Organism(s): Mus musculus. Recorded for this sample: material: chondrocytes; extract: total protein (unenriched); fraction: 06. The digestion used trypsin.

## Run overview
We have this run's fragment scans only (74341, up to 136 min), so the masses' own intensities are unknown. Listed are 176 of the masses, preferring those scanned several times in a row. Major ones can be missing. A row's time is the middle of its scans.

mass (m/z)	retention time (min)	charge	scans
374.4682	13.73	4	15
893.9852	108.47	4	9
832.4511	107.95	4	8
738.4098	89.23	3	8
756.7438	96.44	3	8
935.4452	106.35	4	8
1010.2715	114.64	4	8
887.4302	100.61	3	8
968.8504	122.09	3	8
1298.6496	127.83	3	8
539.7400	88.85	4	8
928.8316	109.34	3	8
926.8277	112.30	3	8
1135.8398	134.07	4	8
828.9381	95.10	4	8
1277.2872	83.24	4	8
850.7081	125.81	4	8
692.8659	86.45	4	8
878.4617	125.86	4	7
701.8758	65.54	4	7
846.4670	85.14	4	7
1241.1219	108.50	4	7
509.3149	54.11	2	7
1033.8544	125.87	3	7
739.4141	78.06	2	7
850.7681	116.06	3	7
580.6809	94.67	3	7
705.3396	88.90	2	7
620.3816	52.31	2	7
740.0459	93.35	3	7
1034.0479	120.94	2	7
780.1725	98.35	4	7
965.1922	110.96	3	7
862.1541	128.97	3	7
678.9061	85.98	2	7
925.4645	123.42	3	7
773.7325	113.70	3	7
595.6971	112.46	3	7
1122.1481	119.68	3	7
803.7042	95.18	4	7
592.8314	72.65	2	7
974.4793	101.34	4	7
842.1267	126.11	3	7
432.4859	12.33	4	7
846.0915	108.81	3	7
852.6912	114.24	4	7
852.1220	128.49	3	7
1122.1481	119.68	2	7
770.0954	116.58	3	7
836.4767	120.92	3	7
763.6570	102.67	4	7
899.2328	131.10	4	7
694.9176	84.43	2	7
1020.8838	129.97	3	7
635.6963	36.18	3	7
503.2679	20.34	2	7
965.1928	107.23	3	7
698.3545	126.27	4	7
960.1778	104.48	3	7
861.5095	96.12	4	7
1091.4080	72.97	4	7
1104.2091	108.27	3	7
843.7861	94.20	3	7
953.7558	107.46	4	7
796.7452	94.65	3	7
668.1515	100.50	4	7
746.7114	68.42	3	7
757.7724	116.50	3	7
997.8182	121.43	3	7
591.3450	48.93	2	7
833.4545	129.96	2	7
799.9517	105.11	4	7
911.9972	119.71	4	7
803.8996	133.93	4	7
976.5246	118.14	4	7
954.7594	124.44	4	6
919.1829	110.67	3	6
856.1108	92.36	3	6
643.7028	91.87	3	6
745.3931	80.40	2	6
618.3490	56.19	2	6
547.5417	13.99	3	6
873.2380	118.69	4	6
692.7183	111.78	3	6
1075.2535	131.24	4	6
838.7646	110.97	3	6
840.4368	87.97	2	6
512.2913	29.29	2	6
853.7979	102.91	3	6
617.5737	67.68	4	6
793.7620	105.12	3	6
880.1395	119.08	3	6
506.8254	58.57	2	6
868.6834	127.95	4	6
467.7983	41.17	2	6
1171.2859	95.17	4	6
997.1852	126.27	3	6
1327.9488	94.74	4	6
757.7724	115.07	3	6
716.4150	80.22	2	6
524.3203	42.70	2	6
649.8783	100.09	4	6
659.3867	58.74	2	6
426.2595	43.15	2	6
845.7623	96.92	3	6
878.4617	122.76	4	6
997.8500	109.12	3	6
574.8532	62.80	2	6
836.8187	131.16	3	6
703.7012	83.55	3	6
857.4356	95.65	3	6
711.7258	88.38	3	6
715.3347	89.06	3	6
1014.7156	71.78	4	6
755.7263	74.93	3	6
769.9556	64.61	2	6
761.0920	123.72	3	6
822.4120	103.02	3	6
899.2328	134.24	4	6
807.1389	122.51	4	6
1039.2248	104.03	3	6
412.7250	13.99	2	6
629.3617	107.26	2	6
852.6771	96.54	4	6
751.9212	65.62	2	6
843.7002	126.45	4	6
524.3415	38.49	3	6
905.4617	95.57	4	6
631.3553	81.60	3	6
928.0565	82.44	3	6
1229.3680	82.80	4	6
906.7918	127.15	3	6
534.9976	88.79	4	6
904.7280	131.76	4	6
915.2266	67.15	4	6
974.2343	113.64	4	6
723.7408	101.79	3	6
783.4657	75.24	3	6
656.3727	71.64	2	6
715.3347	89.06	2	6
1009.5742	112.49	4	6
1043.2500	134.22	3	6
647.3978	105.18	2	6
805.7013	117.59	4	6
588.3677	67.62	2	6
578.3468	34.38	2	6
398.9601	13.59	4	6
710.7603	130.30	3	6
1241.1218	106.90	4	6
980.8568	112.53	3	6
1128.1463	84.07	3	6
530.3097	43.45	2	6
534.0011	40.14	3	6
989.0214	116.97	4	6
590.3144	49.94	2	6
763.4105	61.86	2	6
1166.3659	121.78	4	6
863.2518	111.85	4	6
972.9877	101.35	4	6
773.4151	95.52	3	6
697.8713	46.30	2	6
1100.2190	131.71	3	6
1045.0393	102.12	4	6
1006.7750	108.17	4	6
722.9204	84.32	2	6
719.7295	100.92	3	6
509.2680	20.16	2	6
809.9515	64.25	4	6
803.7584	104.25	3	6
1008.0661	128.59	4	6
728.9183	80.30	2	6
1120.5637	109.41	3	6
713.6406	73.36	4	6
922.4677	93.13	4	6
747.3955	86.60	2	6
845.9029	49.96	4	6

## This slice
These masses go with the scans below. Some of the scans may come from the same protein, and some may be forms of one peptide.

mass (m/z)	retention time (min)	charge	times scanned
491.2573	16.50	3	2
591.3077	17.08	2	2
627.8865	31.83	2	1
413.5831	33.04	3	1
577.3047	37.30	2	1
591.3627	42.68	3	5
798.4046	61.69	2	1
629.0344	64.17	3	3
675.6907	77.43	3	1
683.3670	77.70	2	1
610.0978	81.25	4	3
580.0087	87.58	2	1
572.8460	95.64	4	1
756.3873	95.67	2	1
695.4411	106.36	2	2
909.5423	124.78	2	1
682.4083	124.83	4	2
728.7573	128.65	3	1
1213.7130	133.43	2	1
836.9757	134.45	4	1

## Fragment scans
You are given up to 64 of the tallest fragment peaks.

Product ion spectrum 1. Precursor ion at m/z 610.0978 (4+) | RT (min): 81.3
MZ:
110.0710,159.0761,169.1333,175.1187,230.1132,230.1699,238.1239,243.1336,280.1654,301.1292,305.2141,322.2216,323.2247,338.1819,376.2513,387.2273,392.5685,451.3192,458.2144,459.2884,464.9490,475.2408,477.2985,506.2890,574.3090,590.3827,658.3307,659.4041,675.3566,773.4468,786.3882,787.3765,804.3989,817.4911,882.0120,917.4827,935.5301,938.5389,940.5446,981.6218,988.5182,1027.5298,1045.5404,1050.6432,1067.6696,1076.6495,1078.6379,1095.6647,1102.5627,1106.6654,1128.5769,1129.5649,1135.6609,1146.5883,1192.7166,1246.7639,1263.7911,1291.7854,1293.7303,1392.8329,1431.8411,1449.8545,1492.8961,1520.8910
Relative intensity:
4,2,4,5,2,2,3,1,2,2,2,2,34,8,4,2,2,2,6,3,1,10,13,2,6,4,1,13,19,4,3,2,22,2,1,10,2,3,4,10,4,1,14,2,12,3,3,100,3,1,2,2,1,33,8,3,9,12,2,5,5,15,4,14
Assignment: no peptide assigned

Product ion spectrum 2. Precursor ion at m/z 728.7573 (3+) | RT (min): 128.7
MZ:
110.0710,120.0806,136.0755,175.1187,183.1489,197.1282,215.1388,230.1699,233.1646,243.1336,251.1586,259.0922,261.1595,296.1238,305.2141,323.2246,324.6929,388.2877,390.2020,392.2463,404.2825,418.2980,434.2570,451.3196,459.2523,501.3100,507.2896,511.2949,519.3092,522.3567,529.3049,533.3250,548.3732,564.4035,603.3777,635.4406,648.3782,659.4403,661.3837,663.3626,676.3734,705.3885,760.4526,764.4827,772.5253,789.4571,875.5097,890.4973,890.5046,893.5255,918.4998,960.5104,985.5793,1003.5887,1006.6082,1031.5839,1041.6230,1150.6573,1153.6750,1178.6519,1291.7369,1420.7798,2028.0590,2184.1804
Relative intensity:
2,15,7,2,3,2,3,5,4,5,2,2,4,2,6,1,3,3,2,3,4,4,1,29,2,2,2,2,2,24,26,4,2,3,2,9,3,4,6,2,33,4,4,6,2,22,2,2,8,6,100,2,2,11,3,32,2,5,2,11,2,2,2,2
Assignment: [TMTpro]-SHFLEIFLEELAK[TMTpro] [0.99]
Fragment assignments: y1+ 451.3196, y2+ 522.3567, y3+ 635.4406, y4+ 764.4827, y5+ 893.5255, y6+ 1006.6082, y7+ 1153.6750, b1+ 392.2463, b2+ 529.3049, b3+ 676.3734, b4+ 789.4571, b5+ 918.4998, b6+ 1031.5839, b7+ 1178.6519, b8+ 1291.7369, b9+ 1420.7798, y5-H2O+ 875.5097, b2-H2O+ 511.2949, b6-H2O++ 507.2896, a2+ 501.3100, a3+ 648.3782, a5+ 890.5046, a6+ 1003.5887, a7+ 1150.6573, int(LE-CO) 215.1388, int(FL-CO) 233.1646, int(LE) 243.1336, int(EE) 259.0922, int(FL) 261.1595, int(FLE) 390.2020, H immonium 110.0710, F immonium 120.0806, cleaved tag 305.2141

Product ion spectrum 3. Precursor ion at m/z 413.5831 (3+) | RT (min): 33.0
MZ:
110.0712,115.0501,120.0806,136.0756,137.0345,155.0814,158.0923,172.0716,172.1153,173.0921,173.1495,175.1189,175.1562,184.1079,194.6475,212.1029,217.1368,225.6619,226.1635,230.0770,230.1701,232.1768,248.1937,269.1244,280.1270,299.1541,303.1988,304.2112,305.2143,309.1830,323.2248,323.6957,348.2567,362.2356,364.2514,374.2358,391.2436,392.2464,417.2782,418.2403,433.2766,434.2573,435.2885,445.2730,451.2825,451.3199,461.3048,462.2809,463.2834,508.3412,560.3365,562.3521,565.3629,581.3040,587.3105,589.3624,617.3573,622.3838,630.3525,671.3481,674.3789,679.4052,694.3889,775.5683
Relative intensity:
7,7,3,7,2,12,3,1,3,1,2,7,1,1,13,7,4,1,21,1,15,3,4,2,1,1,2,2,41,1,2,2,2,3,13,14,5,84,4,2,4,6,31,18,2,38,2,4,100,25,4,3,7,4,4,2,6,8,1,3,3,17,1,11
Assignment: [TMTpro]-SAPGGGGK[TMTpro] [0.99]
Fragment assignments: y1+ 451.3199, y1++ 226.1635, y2+ 508.3412, y3+ 565.3629, y4+ 622.3838, y5+ 679.4052, b1+ 392.2464, b2+ 463.2834, b3+ 560.3365, b4+ 617.3573, b5+ 674.3789, b2-H2O+ 445.2730, a1+ 364.2514, a2+ 435.2885, a4+ 589.3624, int(GG) 115.0501, int(PG) 155.0814, int(GGG) 172.0716, int(PGG) 212.1029, int(PGGG) 269.1244, cleaved tag 305.2143

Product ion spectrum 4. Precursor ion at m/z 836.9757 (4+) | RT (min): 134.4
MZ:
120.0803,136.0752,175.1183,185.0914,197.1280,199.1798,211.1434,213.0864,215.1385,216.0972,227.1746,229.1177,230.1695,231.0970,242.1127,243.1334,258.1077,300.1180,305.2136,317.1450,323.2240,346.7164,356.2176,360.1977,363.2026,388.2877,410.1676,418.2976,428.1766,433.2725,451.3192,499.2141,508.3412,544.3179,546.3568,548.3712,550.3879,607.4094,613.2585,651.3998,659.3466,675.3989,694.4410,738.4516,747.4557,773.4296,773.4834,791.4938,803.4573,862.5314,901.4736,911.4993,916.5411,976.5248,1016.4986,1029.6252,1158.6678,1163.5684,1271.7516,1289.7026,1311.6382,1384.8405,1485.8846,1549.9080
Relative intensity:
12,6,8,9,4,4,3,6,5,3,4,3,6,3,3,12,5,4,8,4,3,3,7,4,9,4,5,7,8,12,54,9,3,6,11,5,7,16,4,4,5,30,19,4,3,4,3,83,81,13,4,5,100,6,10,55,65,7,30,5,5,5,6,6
Assignment: [TMTpro]-QIEQLLELLTTEILNPDSQAPSGVK[TMTpro] [0.99]
Fragment assignments: y1+ 451.3192, y2+ 550.3879, y3+ 607.4094, y4+ 694.4410, y5+ 791.4938, y6+ 862.5314, y10+ 1289.7026, b1+ 433.2725, b2+ 546.3568, b3+ 675.3989, b4+ 803.4573, b5+ 916.5411, b6+ 1029.6252, b7+ 1158.6678, b8+ 1271.7516, b9+ 1384.8405, b10+ 1485.8846, y5-H2O+ 773.4834, int(PS) 185.0914, int(LT-H2O) 197.1280, int(LL-CO) 199.1798, int(PD) 213.0864, int(LT) 215.1385, int(SQ) 216.0972, int(LL) 227.1746, int(TE) 231.0970, int(PSG) 242.1127, int(IE) 243.1334, int(EQ) 258.1077, int(PDS) 300.1180, int(LLE) 356.2176, int(PDSQ) 428.1766, int(PDSQA) 499.2141, cleaved tag 305.2136

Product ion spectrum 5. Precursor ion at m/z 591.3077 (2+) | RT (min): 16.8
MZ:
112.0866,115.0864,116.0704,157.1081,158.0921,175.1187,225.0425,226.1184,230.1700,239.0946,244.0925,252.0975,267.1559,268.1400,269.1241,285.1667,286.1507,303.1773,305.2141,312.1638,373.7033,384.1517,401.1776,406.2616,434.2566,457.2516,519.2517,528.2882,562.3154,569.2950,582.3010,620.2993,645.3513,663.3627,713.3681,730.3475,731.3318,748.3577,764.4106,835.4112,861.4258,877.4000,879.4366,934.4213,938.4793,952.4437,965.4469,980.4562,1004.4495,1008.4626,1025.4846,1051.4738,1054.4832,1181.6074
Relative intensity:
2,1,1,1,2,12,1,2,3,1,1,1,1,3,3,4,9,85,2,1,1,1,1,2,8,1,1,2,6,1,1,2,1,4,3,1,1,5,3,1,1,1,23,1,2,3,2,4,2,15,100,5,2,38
Assignment: [TMTpro]-EQTTDQR [0.99]
Fragment assignments: y1+ 175.1187, y2+ 303.1773, y4+ 519.2517, y5+ 620.2993, y6+ 748.3577, b1+ 434.2566, b2+ 562.3154, b3+ 663.3627, b4+ 764.4106, b5+ 879.4366, y1-H2O+ 157.1081, y1-NH3+ 158.0921, y2-H2O+ 285.1667, y2-NH3+ 286.1507, y3-NH3+ 401.1776, y6-H2O+ 730.3475, y6-NH3+ 731.3318, b3-H2O+ 645.3513, b5-H2O+ 861.4258, a1+ 406.2616, prec-H2O++ 582.3010, prec+ 1181.6074, int(DQ) 244.0925, R-NH3 immonium 112.0866, cleaved tag 305.2141

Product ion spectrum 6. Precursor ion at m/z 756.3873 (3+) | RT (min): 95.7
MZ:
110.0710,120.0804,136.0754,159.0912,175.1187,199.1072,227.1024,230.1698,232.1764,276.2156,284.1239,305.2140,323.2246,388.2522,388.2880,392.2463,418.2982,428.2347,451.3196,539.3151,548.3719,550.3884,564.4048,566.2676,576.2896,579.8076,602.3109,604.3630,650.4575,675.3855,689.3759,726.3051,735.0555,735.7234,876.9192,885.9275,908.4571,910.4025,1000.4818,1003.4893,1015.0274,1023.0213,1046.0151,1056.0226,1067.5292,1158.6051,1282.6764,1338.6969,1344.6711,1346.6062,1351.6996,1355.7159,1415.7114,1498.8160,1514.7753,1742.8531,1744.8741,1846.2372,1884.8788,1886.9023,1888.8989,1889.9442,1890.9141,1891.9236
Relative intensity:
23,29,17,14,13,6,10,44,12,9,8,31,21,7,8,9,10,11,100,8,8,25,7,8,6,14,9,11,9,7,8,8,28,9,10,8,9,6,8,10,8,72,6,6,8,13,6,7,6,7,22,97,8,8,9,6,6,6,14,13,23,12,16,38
Assignment: [TMTpro]-M[Oxidation]ATEVAADALGEEWK[TMTpro] plus a sodium ion in place of a proton (+21.982 Da), site not determined [0.90]
Fragment assignments: y1+ 451.3196, y7+ 1158.6051, y7++ 579.8076, y9+ 1344.6711, y10+ 1415.7114, y11+ 1514.7753, y13+ 1744.8741, y14++ 908.4571, b4-CH4SO+ 689.3759, prec-CH4SO+++ 735.0555, W immonium 159.0912, cleaved tag 305.2140

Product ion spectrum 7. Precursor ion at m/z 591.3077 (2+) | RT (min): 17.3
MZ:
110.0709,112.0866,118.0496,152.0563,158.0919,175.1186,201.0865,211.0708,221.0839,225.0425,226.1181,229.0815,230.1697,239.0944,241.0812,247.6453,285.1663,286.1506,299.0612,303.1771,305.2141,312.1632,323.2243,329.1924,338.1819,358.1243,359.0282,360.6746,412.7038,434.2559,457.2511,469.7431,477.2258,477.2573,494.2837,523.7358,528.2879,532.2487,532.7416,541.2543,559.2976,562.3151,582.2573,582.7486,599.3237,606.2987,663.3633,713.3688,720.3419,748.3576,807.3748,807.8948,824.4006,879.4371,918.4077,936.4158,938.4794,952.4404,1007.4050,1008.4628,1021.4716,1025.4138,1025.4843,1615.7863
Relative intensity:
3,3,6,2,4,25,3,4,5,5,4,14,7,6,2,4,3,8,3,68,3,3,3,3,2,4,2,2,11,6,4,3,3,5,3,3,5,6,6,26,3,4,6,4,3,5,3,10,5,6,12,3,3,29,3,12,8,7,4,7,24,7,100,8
The same precursor as scan 5 and at about the same time. The peaks in common include scan 5's b1+, b2+, b3+, b5+, y1+, y2+ and y6+.
Assignment: [TMTpro]-EQTTDQR [0.95]
Fragment assignments: y1+ 175.1186, y2+ 303.1771, y6+ 748.3576, b1+ 434.2559, b2+ 562.3151, b3+ 663.3633, b5+ 879.4371, y1-NH3+ 158.0919, y2-H2O+ 285.1663, y2-NH3+ 286.1506, R-NH3 immonium 112.0866, cleaved tag 305.2141

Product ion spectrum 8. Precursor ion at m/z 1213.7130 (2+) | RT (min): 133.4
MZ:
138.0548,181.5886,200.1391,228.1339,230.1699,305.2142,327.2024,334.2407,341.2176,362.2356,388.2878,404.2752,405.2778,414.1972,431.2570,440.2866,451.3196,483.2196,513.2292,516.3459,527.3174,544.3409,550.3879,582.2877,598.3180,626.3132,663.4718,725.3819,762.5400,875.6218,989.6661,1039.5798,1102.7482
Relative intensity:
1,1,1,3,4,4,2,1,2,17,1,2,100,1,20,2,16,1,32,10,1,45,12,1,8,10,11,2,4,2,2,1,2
Assignment: [TMTpro]-GC[Trioxidation]IVDANLSVLNLVIVK[TMTpro] [0.90]
Fragment assignments: y1+ 451.3196, y2+ 550.3879, y3+ 663.4718, y4+ 762.5400, y5+ 875.6218, y6+ 989.6661, y7+ 1102.7482, b1+ 362.2356, b2+ 513.2292, b3+ 626.3132, b4+ 725.3819, a1+ 334.2407, a3+ 598.3180, int(VLN) 327.2024, int(LNL) 341.2176, int(DANL) 414.1972, int(VLNL) 440.2866, cleaved tag 305.2142

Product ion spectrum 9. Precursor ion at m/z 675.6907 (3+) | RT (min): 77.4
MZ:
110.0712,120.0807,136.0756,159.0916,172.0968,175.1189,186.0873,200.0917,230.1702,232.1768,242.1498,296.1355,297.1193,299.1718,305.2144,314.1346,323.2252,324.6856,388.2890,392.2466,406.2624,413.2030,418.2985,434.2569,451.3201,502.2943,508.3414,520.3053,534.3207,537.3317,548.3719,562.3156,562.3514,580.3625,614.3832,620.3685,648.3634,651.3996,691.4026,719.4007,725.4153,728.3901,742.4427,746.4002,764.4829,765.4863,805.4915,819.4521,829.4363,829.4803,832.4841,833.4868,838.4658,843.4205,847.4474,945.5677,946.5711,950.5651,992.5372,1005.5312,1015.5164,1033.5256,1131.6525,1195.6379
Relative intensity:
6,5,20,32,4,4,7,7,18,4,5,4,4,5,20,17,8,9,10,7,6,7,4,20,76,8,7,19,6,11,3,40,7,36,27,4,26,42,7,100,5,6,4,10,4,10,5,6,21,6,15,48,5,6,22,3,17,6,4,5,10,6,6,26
Assignment: [TMTpro]-EQPSTWYSQYK[TMTpro] [0.99]
Fragment assignments: y1+ 451.3201, y2+ 614.3832, y3+ 742.4427, y4+ 829.4803, y5+ 992.5372, b1+ 434.2569, b2+ 562.3156, b4+ 746.4002, b5+ 847.4474, b6+ 1033.5256, y3-NH3+ 725.4153, b4-H2O+ 728.3901, b5-H2O+ 829.4363, b6-H2O+ 1015.5164, a1+ 406.2624, a2+ 534.3207, a5+ 819.4521, a6+ 1005.5312, Y immonium 136.0756, W immonium 159.0916, cleaved tag 305.2144
Probably mixed in: [TMTpro]-SQQALLQGQLAEK[TMTpro], 3+, precursor 674.73. Ions: b2+ 520.3053, y2+ 580.3625, b3+ 648.3634, y3+ 651.3996, b4+ 719.4007, y4+ 764.4829, b5+ 832.4841, b6+ 945.5677

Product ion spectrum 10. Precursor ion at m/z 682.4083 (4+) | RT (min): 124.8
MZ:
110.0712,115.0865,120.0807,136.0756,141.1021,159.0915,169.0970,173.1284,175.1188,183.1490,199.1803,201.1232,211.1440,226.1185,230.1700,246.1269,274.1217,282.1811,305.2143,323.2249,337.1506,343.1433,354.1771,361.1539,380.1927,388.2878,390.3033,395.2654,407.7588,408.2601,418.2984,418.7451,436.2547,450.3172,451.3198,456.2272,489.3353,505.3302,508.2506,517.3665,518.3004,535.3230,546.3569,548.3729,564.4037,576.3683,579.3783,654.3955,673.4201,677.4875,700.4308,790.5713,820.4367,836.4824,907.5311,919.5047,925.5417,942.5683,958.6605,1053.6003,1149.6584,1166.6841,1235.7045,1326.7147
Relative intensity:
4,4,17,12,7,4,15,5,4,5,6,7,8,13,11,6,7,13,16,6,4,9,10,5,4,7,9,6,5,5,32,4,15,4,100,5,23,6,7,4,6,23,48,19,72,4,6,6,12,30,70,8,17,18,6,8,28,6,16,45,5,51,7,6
Assignment: [TMTpro]-IAGPGPQQLC[Carbamidomethyl]ISLEPALLLK[TMTpro] [0.99]
Fragment assignments: y1+ 451.3198, y2+ 564.4037, y3+ 677.4875, y4+ 790.5713, y6+ 958.6605, b1+ 418.2984, b2+ 489.3353, b3+ 546.3569, b5+ 700.4308, b7+ 925.5417, b8+ 1053.6003, b9+ 1166.6841, b10+ 1326.7147, b7-H2O+ 907.5311, b9-NH3+ 1149.6584, a1+ 390.3033, int(PA-CO) 141.1021, int(PA) 169.0970, int(IS-CO) 173.1284, int(IS) 201.1232, int(PQ) 226.1185, int(LC[Carbamidomethyl]-CO) 246.1269, int(LC[Carbamidomethyl]) 274.1217, int(PAL) 282.1811, int(C[Carbamidomethyl]IS-H2O) 343.1433, int(PQQ) 354.1771, int(C[Carbamidomethyl]IS) 361.1539, int(PGPQ) 380.1927, int(PALL) 395.2654, int(PGPQQ) 508.2506, cleaved tag 305.2143

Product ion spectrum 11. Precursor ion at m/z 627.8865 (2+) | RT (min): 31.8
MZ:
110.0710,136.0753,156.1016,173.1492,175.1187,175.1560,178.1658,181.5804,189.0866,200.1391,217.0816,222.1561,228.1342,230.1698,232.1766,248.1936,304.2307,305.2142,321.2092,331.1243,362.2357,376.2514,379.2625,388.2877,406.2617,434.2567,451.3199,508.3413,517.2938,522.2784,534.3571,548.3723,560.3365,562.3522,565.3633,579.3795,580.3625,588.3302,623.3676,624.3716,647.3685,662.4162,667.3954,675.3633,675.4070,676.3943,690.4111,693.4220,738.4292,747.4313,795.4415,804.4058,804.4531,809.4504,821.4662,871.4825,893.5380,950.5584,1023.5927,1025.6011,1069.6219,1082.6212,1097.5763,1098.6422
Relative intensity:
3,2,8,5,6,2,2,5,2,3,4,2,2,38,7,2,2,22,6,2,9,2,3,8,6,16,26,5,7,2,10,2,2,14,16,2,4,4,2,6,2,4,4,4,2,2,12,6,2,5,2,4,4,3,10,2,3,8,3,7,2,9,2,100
Assignment: [TMTpro]-GTVQGGK[TMTpro] [0.98]
Fragment assignments: y1+ 451.3199, y2+ 508.3413, y3+ 565.3633, y4+ 693.4220, y6+ 893.5380, b1+ 362.2357, b3+ 562.3522, b4+ 690.4111, b5+ 747.4313, b6+ 804.4531, y4-H2O+ 675.4070, y4-NH3+ 676.3943, a3+ 534.3571, a4+ 662.4162, cleaved tag 305.2142

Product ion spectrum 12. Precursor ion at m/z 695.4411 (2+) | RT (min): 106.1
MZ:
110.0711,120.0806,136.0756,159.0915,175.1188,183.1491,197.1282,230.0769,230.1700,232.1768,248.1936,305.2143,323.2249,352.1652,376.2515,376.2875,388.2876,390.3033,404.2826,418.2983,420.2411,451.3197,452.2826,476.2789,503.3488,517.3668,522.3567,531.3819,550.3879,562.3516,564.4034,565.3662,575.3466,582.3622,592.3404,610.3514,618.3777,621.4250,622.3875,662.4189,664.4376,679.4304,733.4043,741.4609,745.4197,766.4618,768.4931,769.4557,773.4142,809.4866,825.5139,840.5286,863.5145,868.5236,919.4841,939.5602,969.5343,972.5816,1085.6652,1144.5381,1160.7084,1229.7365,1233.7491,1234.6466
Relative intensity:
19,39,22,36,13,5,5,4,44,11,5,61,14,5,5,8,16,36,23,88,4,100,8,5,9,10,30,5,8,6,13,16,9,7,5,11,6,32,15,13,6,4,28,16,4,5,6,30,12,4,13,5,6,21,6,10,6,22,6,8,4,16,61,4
Assignment: [TMTpro]-IFGFVAK[TMTpro] [0.99]
Fragment assignments: y1+ 451.3197, y2+ 522.3567, y3+ 621.4250, y4+ 768.4931, y5+ 825.5139, y6+ 972.5816, b1+ 418.2983, b2+ 565.3662, b3+ 622.3875, b4+ 769.4557, b5+ 868.5236, b6+ 939.5602, a1+ 390.3033, a4+ 741.4609, a5+ 840.5286, int(FGF) 352.1652, F immonium 120.0806, cleaved tag 305.2143

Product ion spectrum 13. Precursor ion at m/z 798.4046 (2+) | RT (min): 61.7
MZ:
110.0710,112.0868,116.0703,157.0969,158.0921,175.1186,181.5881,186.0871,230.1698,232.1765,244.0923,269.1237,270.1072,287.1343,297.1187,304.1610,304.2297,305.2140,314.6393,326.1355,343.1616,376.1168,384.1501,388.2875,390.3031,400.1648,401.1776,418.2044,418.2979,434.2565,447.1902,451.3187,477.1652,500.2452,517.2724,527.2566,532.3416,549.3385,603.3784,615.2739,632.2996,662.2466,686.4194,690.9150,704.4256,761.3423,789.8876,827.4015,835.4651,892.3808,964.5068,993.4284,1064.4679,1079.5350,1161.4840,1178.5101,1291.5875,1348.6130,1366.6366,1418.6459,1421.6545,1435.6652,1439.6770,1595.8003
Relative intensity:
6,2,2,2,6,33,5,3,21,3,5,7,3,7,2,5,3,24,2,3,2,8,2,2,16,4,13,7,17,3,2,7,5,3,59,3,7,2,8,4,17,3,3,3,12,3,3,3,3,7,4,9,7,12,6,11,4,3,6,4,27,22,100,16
Assignment: [TMTpro]-INATMEDVNER [0.99]
Fragment assignments: y1+ 175.1186, y2+ 304.1610, y3+ 418.2044, y4+ 517.2724, y5+ 632.2996, y6+ 761.3423, y7+ 892.3808, y8+ 993.4284, y9+ 1064.4679, y10+ 1178.5101, b1+ 418.2979, b2+ 532.3416, b3+ 603.3784, b4+ 704.4256, b5+ 835.4651, b6+ 964.5068, b7+ 1079.5350, y1-NH3+ 158.0921, y2-NH3+ 287.1343, y3-NH3+ 401.1776, y4-NH3+ 500.2452, y5-NH3+ 615.2739, y10-NH3+ 1161.4840, b4-H2O+ 686.4194, a1+ 390.3031, prec-NH3++ 789.8876, prec+ 1595.8003, int(NA) 186.0871, int(NE) 244.0923, int(VNE) 343.1616, int(MED) 376.1168, int(TMED) 477.1652, R-NH3 immonium 112.0868, cleaved tag 305.2140

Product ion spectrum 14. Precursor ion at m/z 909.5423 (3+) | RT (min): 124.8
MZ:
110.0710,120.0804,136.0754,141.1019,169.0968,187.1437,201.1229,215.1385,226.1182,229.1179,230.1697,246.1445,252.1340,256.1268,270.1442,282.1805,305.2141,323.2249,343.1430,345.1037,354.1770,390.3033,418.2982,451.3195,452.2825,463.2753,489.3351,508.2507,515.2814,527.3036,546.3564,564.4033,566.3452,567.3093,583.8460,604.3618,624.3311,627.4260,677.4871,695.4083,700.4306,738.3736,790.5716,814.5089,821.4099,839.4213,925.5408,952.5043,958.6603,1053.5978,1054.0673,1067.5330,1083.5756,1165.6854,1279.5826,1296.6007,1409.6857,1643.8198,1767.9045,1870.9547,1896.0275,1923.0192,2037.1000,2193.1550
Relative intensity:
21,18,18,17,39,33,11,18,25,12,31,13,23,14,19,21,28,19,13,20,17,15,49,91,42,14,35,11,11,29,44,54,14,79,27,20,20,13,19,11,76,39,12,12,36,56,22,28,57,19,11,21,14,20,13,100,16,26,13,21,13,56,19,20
Same neutral mass as scan 10, in a different charge state and at about the same time. Shared peaks include that scan's b5+, b7+, b8+, y1+, y2+, y3+, y4+ and y6+.
Assignment: [TMTpro]-IAGPGPQQLC[Carbamidomethyl]ISLEPALLLK[TMTpro] [0.99]
Fragment assignments: y1+ 451.3195, y2+ 564.4033, y3+ 677.4871, y4+ 790.5716, y6+ 958.6603, b1+ 418.2982, b2+ 489.3351, b3+ 546.3564, b5+ 700.4306, b7+ 925.5408, b8+ 1053.5978, a1+ 390.3033, int(AGP) 226.1182, int(PGP) 252.1340, int(PAL) 282.1805, int(PQQ) 354.1770, int(PGPQQ) 508.2507, cleaved tag 305.2141

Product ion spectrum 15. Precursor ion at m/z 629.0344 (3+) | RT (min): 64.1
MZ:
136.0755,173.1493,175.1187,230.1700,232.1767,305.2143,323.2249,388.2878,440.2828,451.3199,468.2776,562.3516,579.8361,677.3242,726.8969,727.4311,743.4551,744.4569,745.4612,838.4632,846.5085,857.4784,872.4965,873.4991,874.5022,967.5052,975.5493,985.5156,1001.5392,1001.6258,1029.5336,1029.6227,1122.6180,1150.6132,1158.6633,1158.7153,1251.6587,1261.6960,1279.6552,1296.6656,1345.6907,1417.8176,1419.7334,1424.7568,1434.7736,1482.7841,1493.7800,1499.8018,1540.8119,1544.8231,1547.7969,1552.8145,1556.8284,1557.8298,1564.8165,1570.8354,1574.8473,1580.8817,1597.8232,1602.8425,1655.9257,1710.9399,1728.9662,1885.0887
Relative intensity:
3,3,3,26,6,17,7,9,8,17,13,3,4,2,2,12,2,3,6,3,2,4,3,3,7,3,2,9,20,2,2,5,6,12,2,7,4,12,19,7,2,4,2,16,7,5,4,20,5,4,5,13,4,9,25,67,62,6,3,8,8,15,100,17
Assignment: [TMTpro]-YK[TMTpro]EEFEK[TMTpro] [0.90]
Fragment assignments: y1+ 451.3199, y3+ 727.4311, y5+ 985.5156, y6+ 1417.8176, b1+ 468.2776, b3+ 1029.6227, b4+ 1158.6633, b4++ 579.8361, b6+ 1434.7736, y2-H2O+ 562.3516, y4-H2O+ 838.4632, y5-H2O+ 967.5052, a1+ 440.2828, a3+ 1001.6258, prec+ 1885.0887, Y immonium 136.0755, cleaved tag 305.2143

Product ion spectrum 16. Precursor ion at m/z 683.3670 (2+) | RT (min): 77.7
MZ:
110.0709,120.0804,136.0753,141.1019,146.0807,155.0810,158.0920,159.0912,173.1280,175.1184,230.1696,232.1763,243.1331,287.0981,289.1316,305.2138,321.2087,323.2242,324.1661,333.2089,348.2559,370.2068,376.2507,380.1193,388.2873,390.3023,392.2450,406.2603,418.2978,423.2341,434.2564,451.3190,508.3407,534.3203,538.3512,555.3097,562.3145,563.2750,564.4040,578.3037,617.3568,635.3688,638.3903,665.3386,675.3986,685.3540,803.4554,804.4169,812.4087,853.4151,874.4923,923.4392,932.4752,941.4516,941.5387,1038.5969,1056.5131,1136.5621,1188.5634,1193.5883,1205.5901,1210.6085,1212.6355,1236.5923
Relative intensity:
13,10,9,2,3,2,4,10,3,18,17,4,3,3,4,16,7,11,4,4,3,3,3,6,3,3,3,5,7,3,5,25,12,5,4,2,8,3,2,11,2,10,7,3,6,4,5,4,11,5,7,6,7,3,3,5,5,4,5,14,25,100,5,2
Assignment: [TMTpro]-EQIQAWMR [0.99]
Fragment assignments: y1+ 175.1184, y4+ 563.2750, y6+ 804.4169, y7+ 932.4752, b1+ 434.2564, b2+ 562.3145, b3+ 675.3986, b4+ 803.4554, b5+ 874.4923, y1-NH3+ 158.0920, y2-NH3+ 289.1316, a1+ 406.2603, a2+ 534.3203, W immonium 159.0912, cleaved tag 305.2138

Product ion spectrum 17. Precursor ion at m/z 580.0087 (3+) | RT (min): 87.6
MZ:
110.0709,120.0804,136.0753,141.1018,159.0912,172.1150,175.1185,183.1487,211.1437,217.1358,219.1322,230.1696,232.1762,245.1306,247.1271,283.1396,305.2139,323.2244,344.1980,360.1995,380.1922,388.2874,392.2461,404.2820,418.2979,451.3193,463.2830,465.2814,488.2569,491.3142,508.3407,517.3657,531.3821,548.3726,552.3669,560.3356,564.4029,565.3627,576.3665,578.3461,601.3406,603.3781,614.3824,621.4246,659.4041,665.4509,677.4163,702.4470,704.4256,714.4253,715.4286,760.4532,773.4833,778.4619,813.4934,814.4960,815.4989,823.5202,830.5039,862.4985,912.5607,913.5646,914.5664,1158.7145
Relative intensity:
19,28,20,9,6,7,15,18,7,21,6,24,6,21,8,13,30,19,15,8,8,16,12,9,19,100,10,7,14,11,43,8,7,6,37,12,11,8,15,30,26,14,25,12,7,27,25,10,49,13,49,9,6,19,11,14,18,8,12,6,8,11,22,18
Assignment: [TMTpro]-SVSVTPFTYK[TMTpro] with an M+1 precursor [0.99]
Fragment assignments: y1+ 451.3193, y2+ 614.3824, y3+ 715.4286, y4+ 862.4985, b1+ 392.2461, b2+ 491.3142, b3+ 578.3461, b4+ 677.4163, b5+ 778.4619, b3-H2O+ 560.3356, b4-H2O+ 659.4041, b5-H2O+ 760.4532, F immonium 120.0804, Y immonium 136.0753, cleaved tag 305.2139

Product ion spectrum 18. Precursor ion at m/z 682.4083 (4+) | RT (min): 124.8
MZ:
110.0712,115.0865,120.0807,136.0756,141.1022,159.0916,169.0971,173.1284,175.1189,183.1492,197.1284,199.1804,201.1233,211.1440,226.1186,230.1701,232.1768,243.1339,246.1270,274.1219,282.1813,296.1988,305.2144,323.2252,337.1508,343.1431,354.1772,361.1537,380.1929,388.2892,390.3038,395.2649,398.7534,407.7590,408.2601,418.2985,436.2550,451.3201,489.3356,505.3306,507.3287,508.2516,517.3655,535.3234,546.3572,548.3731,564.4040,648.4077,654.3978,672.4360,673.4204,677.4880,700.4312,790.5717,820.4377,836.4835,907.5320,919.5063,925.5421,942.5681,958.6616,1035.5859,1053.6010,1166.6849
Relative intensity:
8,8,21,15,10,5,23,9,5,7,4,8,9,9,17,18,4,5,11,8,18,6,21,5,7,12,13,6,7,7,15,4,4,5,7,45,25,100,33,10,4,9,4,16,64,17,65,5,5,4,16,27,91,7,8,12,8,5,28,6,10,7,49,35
Same precursor as scan 10 and at about the same time. Recurring here: scan 10's b7+, b8+, b9+, y1+, y2+, y3+, y4+ and y6+.
Assignment: [TMTpro]-IAGPGPQQLC[Carbamidomethyl]ISLEPALLLK[TMTpro] [0.99]
Fragment assignments: y1+ 451.3201, y2+ 564.4040, y3+ 677.4880, y4+ 790.5717, y6+ 958.6616, b1+ 418.2985, b2+ 489.3356, b3+ 546.3572, b5+ 700.4312, b7+ 925.5421, b8+ 1053.6010, b9+ 1166.6849, b7-H2O+ 907.5320, b8-H2O+ 1035.5859, a1+ 390.3038, a5+ 672.4360, int(PA-CO) 141.1022, int(PA) 169.0971, int(IS-CO) 173.1284, int(IS) 201.1233, int(PQ) 226.1186, int(LE) 243.1339, int(LC[Carbamidomethyl]-CO) 246.1270, int(LC[Carbamidomethyl]) 274.1219, int(PAL) 282.1813, int(C[Carbamidomethyl]IS-H2O) 343.1431, int(PQQ) 354.1772, int(C[Carbamidomethyl]IS) 361.1537, int(PGPQ) 380.1929, int(PALL) 395.2649, int(PGPQQ) 508.2516, cleaved tag 305.2144

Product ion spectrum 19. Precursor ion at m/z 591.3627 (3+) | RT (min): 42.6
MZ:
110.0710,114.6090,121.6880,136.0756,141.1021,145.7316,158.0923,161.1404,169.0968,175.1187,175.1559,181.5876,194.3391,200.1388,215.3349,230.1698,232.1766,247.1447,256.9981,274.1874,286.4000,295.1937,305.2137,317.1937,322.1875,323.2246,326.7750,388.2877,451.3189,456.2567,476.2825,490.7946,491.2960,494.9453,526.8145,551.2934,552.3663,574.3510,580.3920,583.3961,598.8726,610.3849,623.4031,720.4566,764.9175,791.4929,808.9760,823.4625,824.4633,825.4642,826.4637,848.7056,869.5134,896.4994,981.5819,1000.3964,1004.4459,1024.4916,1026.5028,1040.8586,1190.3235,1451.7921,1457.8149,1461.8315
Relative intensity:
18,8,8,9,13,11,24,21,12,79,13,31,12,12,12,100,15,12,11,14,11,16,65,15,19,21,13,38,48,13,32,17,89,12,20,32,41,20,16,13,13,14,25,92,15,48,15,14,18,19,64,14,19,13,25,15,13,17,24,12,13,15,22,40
Assignment: [TMTpro]-K[TMTpro]EDAPATK[TMTpro] [0.99]
Fragment assignments: y1+ 451.3189, y2+ 552.3663, y3+ 623.4031, y4+ 720.4566, y5+ 791.4929, b3+ 981.5819, b3++ 491.2960, b4++ 526.8145, cleaved tag 305.2137

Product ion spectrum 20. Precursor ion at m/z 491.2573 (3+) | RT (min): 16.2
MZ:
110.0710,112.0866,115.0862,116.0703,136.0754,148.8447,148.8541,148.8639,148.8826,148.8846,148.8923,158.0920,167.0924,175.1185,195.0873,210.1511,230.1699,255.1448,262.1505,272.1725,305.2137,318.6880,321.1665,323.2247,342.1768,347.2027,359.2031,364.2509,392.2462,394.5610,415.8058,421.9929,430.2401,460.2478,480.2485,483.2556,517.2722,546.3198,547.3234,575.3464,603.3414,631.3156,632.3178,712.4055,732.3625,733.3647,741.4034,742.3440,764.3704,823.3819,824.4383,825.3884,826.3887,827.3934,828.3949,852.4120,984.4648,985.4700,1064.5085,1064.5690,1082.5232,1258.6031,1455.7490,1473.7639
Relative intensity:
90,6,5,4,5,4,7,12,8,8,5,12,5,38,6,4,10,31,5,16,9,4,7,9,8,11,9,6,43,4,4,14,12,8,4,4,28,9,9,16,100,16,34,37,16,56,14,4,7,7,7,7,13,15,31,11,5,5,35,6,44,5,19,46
Assignment: [TMTpro]-SPGGHTNSASPR [0.99]
Fragment assignments: y1+ 175.1185, y2+ 272.1725, y3+ 359.2031, y4+ 430.2401, y5+ 517.2722, y6+ 631.3156, y7+ 732.3625, b1+ 392.2462, b3+ 546.3198, b4+ 603.3414, y1-NH3+ 158.0920, y2-NH3+ 255.1448, y3-NH3+ 342.1768, a1+ 364.2509, a4+ 575.3464, int(GH-CO) 167.0924, int(GH) 195.0873, H immonium 110.0710, R-NH3 immonium 112.0866, cleaved tag 305.2137

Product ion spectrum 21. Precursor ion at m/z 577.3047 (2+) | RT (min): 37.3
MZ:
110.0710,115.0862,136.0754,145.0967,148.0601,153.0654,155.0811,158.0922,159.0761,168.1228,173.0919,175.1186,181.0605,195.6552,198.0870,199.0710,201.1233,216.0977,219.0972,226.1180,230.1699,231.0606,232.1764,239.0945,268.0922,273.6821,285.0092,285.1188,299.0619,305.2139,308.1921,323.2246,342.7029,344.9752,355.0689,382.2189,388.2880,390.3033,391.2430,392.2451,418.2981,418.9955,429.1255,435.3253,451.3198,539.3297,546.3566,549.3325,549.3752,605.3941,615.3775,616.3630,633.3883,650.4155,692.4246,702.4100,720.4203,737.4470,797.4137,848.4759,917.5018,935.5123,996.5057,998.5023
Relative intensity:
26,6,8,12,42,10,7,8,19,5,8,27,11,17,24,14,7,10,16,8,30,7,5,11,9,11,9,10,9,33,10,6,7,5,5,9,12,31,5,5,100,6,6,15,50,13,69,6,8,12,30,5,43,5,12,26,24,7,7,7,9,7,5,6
Assignment: [TMTpro]-IQSSQSAE [0.99]
Fragment assignments: y1+ 148.0601, y2+ 219.0972, b1+ 418.2981, b2+ 546.3566, b3+ 633.3883, b4+ 720.4203, b5+ 848.4759, b6+ 935.5123, b3-H2O+ 615.3775, b3-NH3+ 616.3630, b4-H2O+ 702.4100, b6-H2O+ 917.5018, a1+ 390.3033, a3+ 605.3941, a4+ 692.4246, int(SA) 159.0761, int(QS-H2O) 198.0870, int(QS) 216.0977, cleaved tag 305.2139

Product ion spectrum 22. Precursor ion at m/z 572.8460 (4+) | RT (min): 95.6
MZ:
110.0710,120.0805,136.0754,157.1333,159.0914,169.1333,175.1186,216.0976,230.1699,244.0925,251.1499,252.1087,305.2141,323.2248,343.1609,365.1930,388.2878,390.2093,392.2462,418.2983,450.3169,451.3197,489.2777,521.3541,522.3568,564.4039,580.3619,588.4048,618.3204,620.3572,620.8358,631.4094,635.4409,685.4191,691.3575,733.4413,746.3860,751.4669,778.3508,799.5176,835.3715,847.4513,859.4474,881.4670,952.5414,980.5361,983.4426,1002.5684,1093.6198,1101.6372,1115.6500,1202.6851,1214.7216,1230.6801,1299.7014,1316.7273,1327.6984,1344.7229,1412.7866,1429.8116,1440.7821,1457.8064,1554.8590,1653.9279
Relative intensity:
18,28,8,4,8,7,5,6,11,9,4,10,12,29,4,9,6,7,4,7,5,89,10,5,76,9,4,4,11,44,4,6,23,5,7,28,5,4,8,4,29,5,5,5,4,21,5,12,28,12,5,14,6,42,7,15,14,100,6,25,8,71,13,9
Assignment: [TMTpro]-NEVSFVIHNLPVLAK[TMTpro] [0.99]
Fragment assignments: y1+ 451.3197, y2+ 522.3568, y3+ 635.4409, b5+ 881.4670, b6+ 980.5361, b7+ 1093.6198, b8+ 1230.6801, b9+ 1344.7229, b10+ 1457.8064, b11+ 1554.8590, b12+ 1653.9279, b9-NH3+ 1327.6984, b10-NH3+ 1440.7821, a6+ 952.5414, a8+ 1202.6851, a9+ 1316.7273, a10+ 1429.8116, int(IH) 251.1499, int(HN) 252.1087, int(IHN) 365.1930, H immonium 110.0710, F immonium 120.0805, cleaved tag 305.2141
Probably mixed in: [TMTpro]-SLDLFGC[Carbamidomethyl]EVTNR, 3+, precursor 572.30. Ions: y1+ 175.1186, y3+ 390.2093, y4+ 489.2777, y5+ 618.3204, b3+ 620.3572, b4+ 733.4413, y6+ 778.3508, y7+ 835.3715

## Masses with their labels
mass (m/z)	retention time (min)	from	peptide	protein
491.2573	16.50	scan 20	[TMTpro]-SPGGHTNSASPR	Tns2
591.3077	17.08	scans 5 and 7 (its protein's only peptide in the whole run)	[TMTpro]-EQTTDQR	Ccdc174 (rests on one peptide)
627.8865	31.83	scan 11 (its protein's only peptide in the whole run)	[TMTpro]-GTVQGGK[TMTpro]	Cdh3 (rests on one peptide)
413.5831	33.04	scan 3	[TMTpro]-SAPGGGGK[TMTpro]	Lasp1
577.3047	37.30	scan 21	[TMTpro]-IQSSQSAE	Rrp1
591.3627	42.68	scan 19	[TMTpro]-K[TMTpro]EDAPATK[TMTpro]	Nup153
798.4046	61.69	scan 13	[TMTpro]-INATMEDVNER	Ube4b
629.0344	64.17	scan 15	[TMTpro]-YK[TMTpro]EEFEK[TMTpro]	Lasp1
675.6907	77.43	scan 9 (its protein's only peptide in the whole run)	[TMTpro]-EQPSTWYSQYK[TMTpro]	Col5a1 (rests on one peptide)
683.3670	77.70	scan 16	[TMTpro]-EQIQAWMR	Ube4b
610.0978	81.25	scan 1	unassigned	-
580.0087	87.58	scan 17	[TMTpro]-SVSVTPFTYK[TMTpro] with an M+1 precursor	Nup153
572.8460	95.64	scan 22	[TMTpro]-NEVSFVIHNLPVLAK[TMTpro]	Sephs1
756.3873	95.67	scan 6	[TMTpro]-M[Oxidation]ATEVAADALGEEWK[TMTpro] plus a sodium ion in place of a proton (+21.982 Da), site not determined	Rps6
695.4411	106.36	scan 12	[TMTpro]-IFGFVAK[TMTpro]	Tns2 (or a close relative)
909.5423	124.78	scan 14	[TMTpro]-IAGPGPQQLC[Carbamidomethyl]ISLEPALLLK[TMTpro]	Tns2
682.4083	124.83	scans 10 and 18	[TMTpro]-IAGPGPQQLC[Carbamidomethyl]ISLEPALLLK[TMTpro]	Tns2
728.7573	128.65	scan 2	[TMTpro]-SHFLEIFLEELAK[TMTpro]	Rrp1
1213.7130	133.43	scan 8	[TMTpro]-GC[Trioxidation]IVDANLSVLNLVIVK[TMTpro]	Rps6
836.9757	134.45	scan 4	[TMTpro]-QIEQLLELLTTEILNPDSQAPSGVK[TMTpro]	Rrp1

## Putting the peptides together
- Scans 2, 4 and 21: 3 peptides of Ribosomal RNA processing protein 1 homolog A (Rrp1, P56183). These scans cover residues 142-179 and 487-494 of its 494 residues.
- Scans 3 and 15: 2 peptides of LIM and SH3 domain protein 1 (Lasp1, Q61792). These scans cover residues 86-92 and 200-207 of its 263 residues.
- Scans 6 and 8: 2 peptides of Small ribosomal subunit protein eS6 (Rps6, P62754). These scans cover residues 32-46 and 99-115 of its 249 residues.
- Scans 10, 12, 14, 18 and 20: 3 peptides of Tensin-2 (Tns2, Q8CGB6). These scans cover residues 342-361, 991-1002 and 1356-1362 of its 1400 residues. 1 of the peptides could also come from a close relative.
- Scans 13 and 16: 2 peptides of Ubiquitin conjugation factor E4 B (Ube4b, Q9ES00). These scans cover residues 598-608 and 1159-1166 of its 1173 residues.
- Scans 17 and 19: 2 peptides of Nuclear pore complex protein Nup153 (Nup153, E9Q3G8). These scans cover residues 1046-1055 and 1061-1068 of its 1462 residues.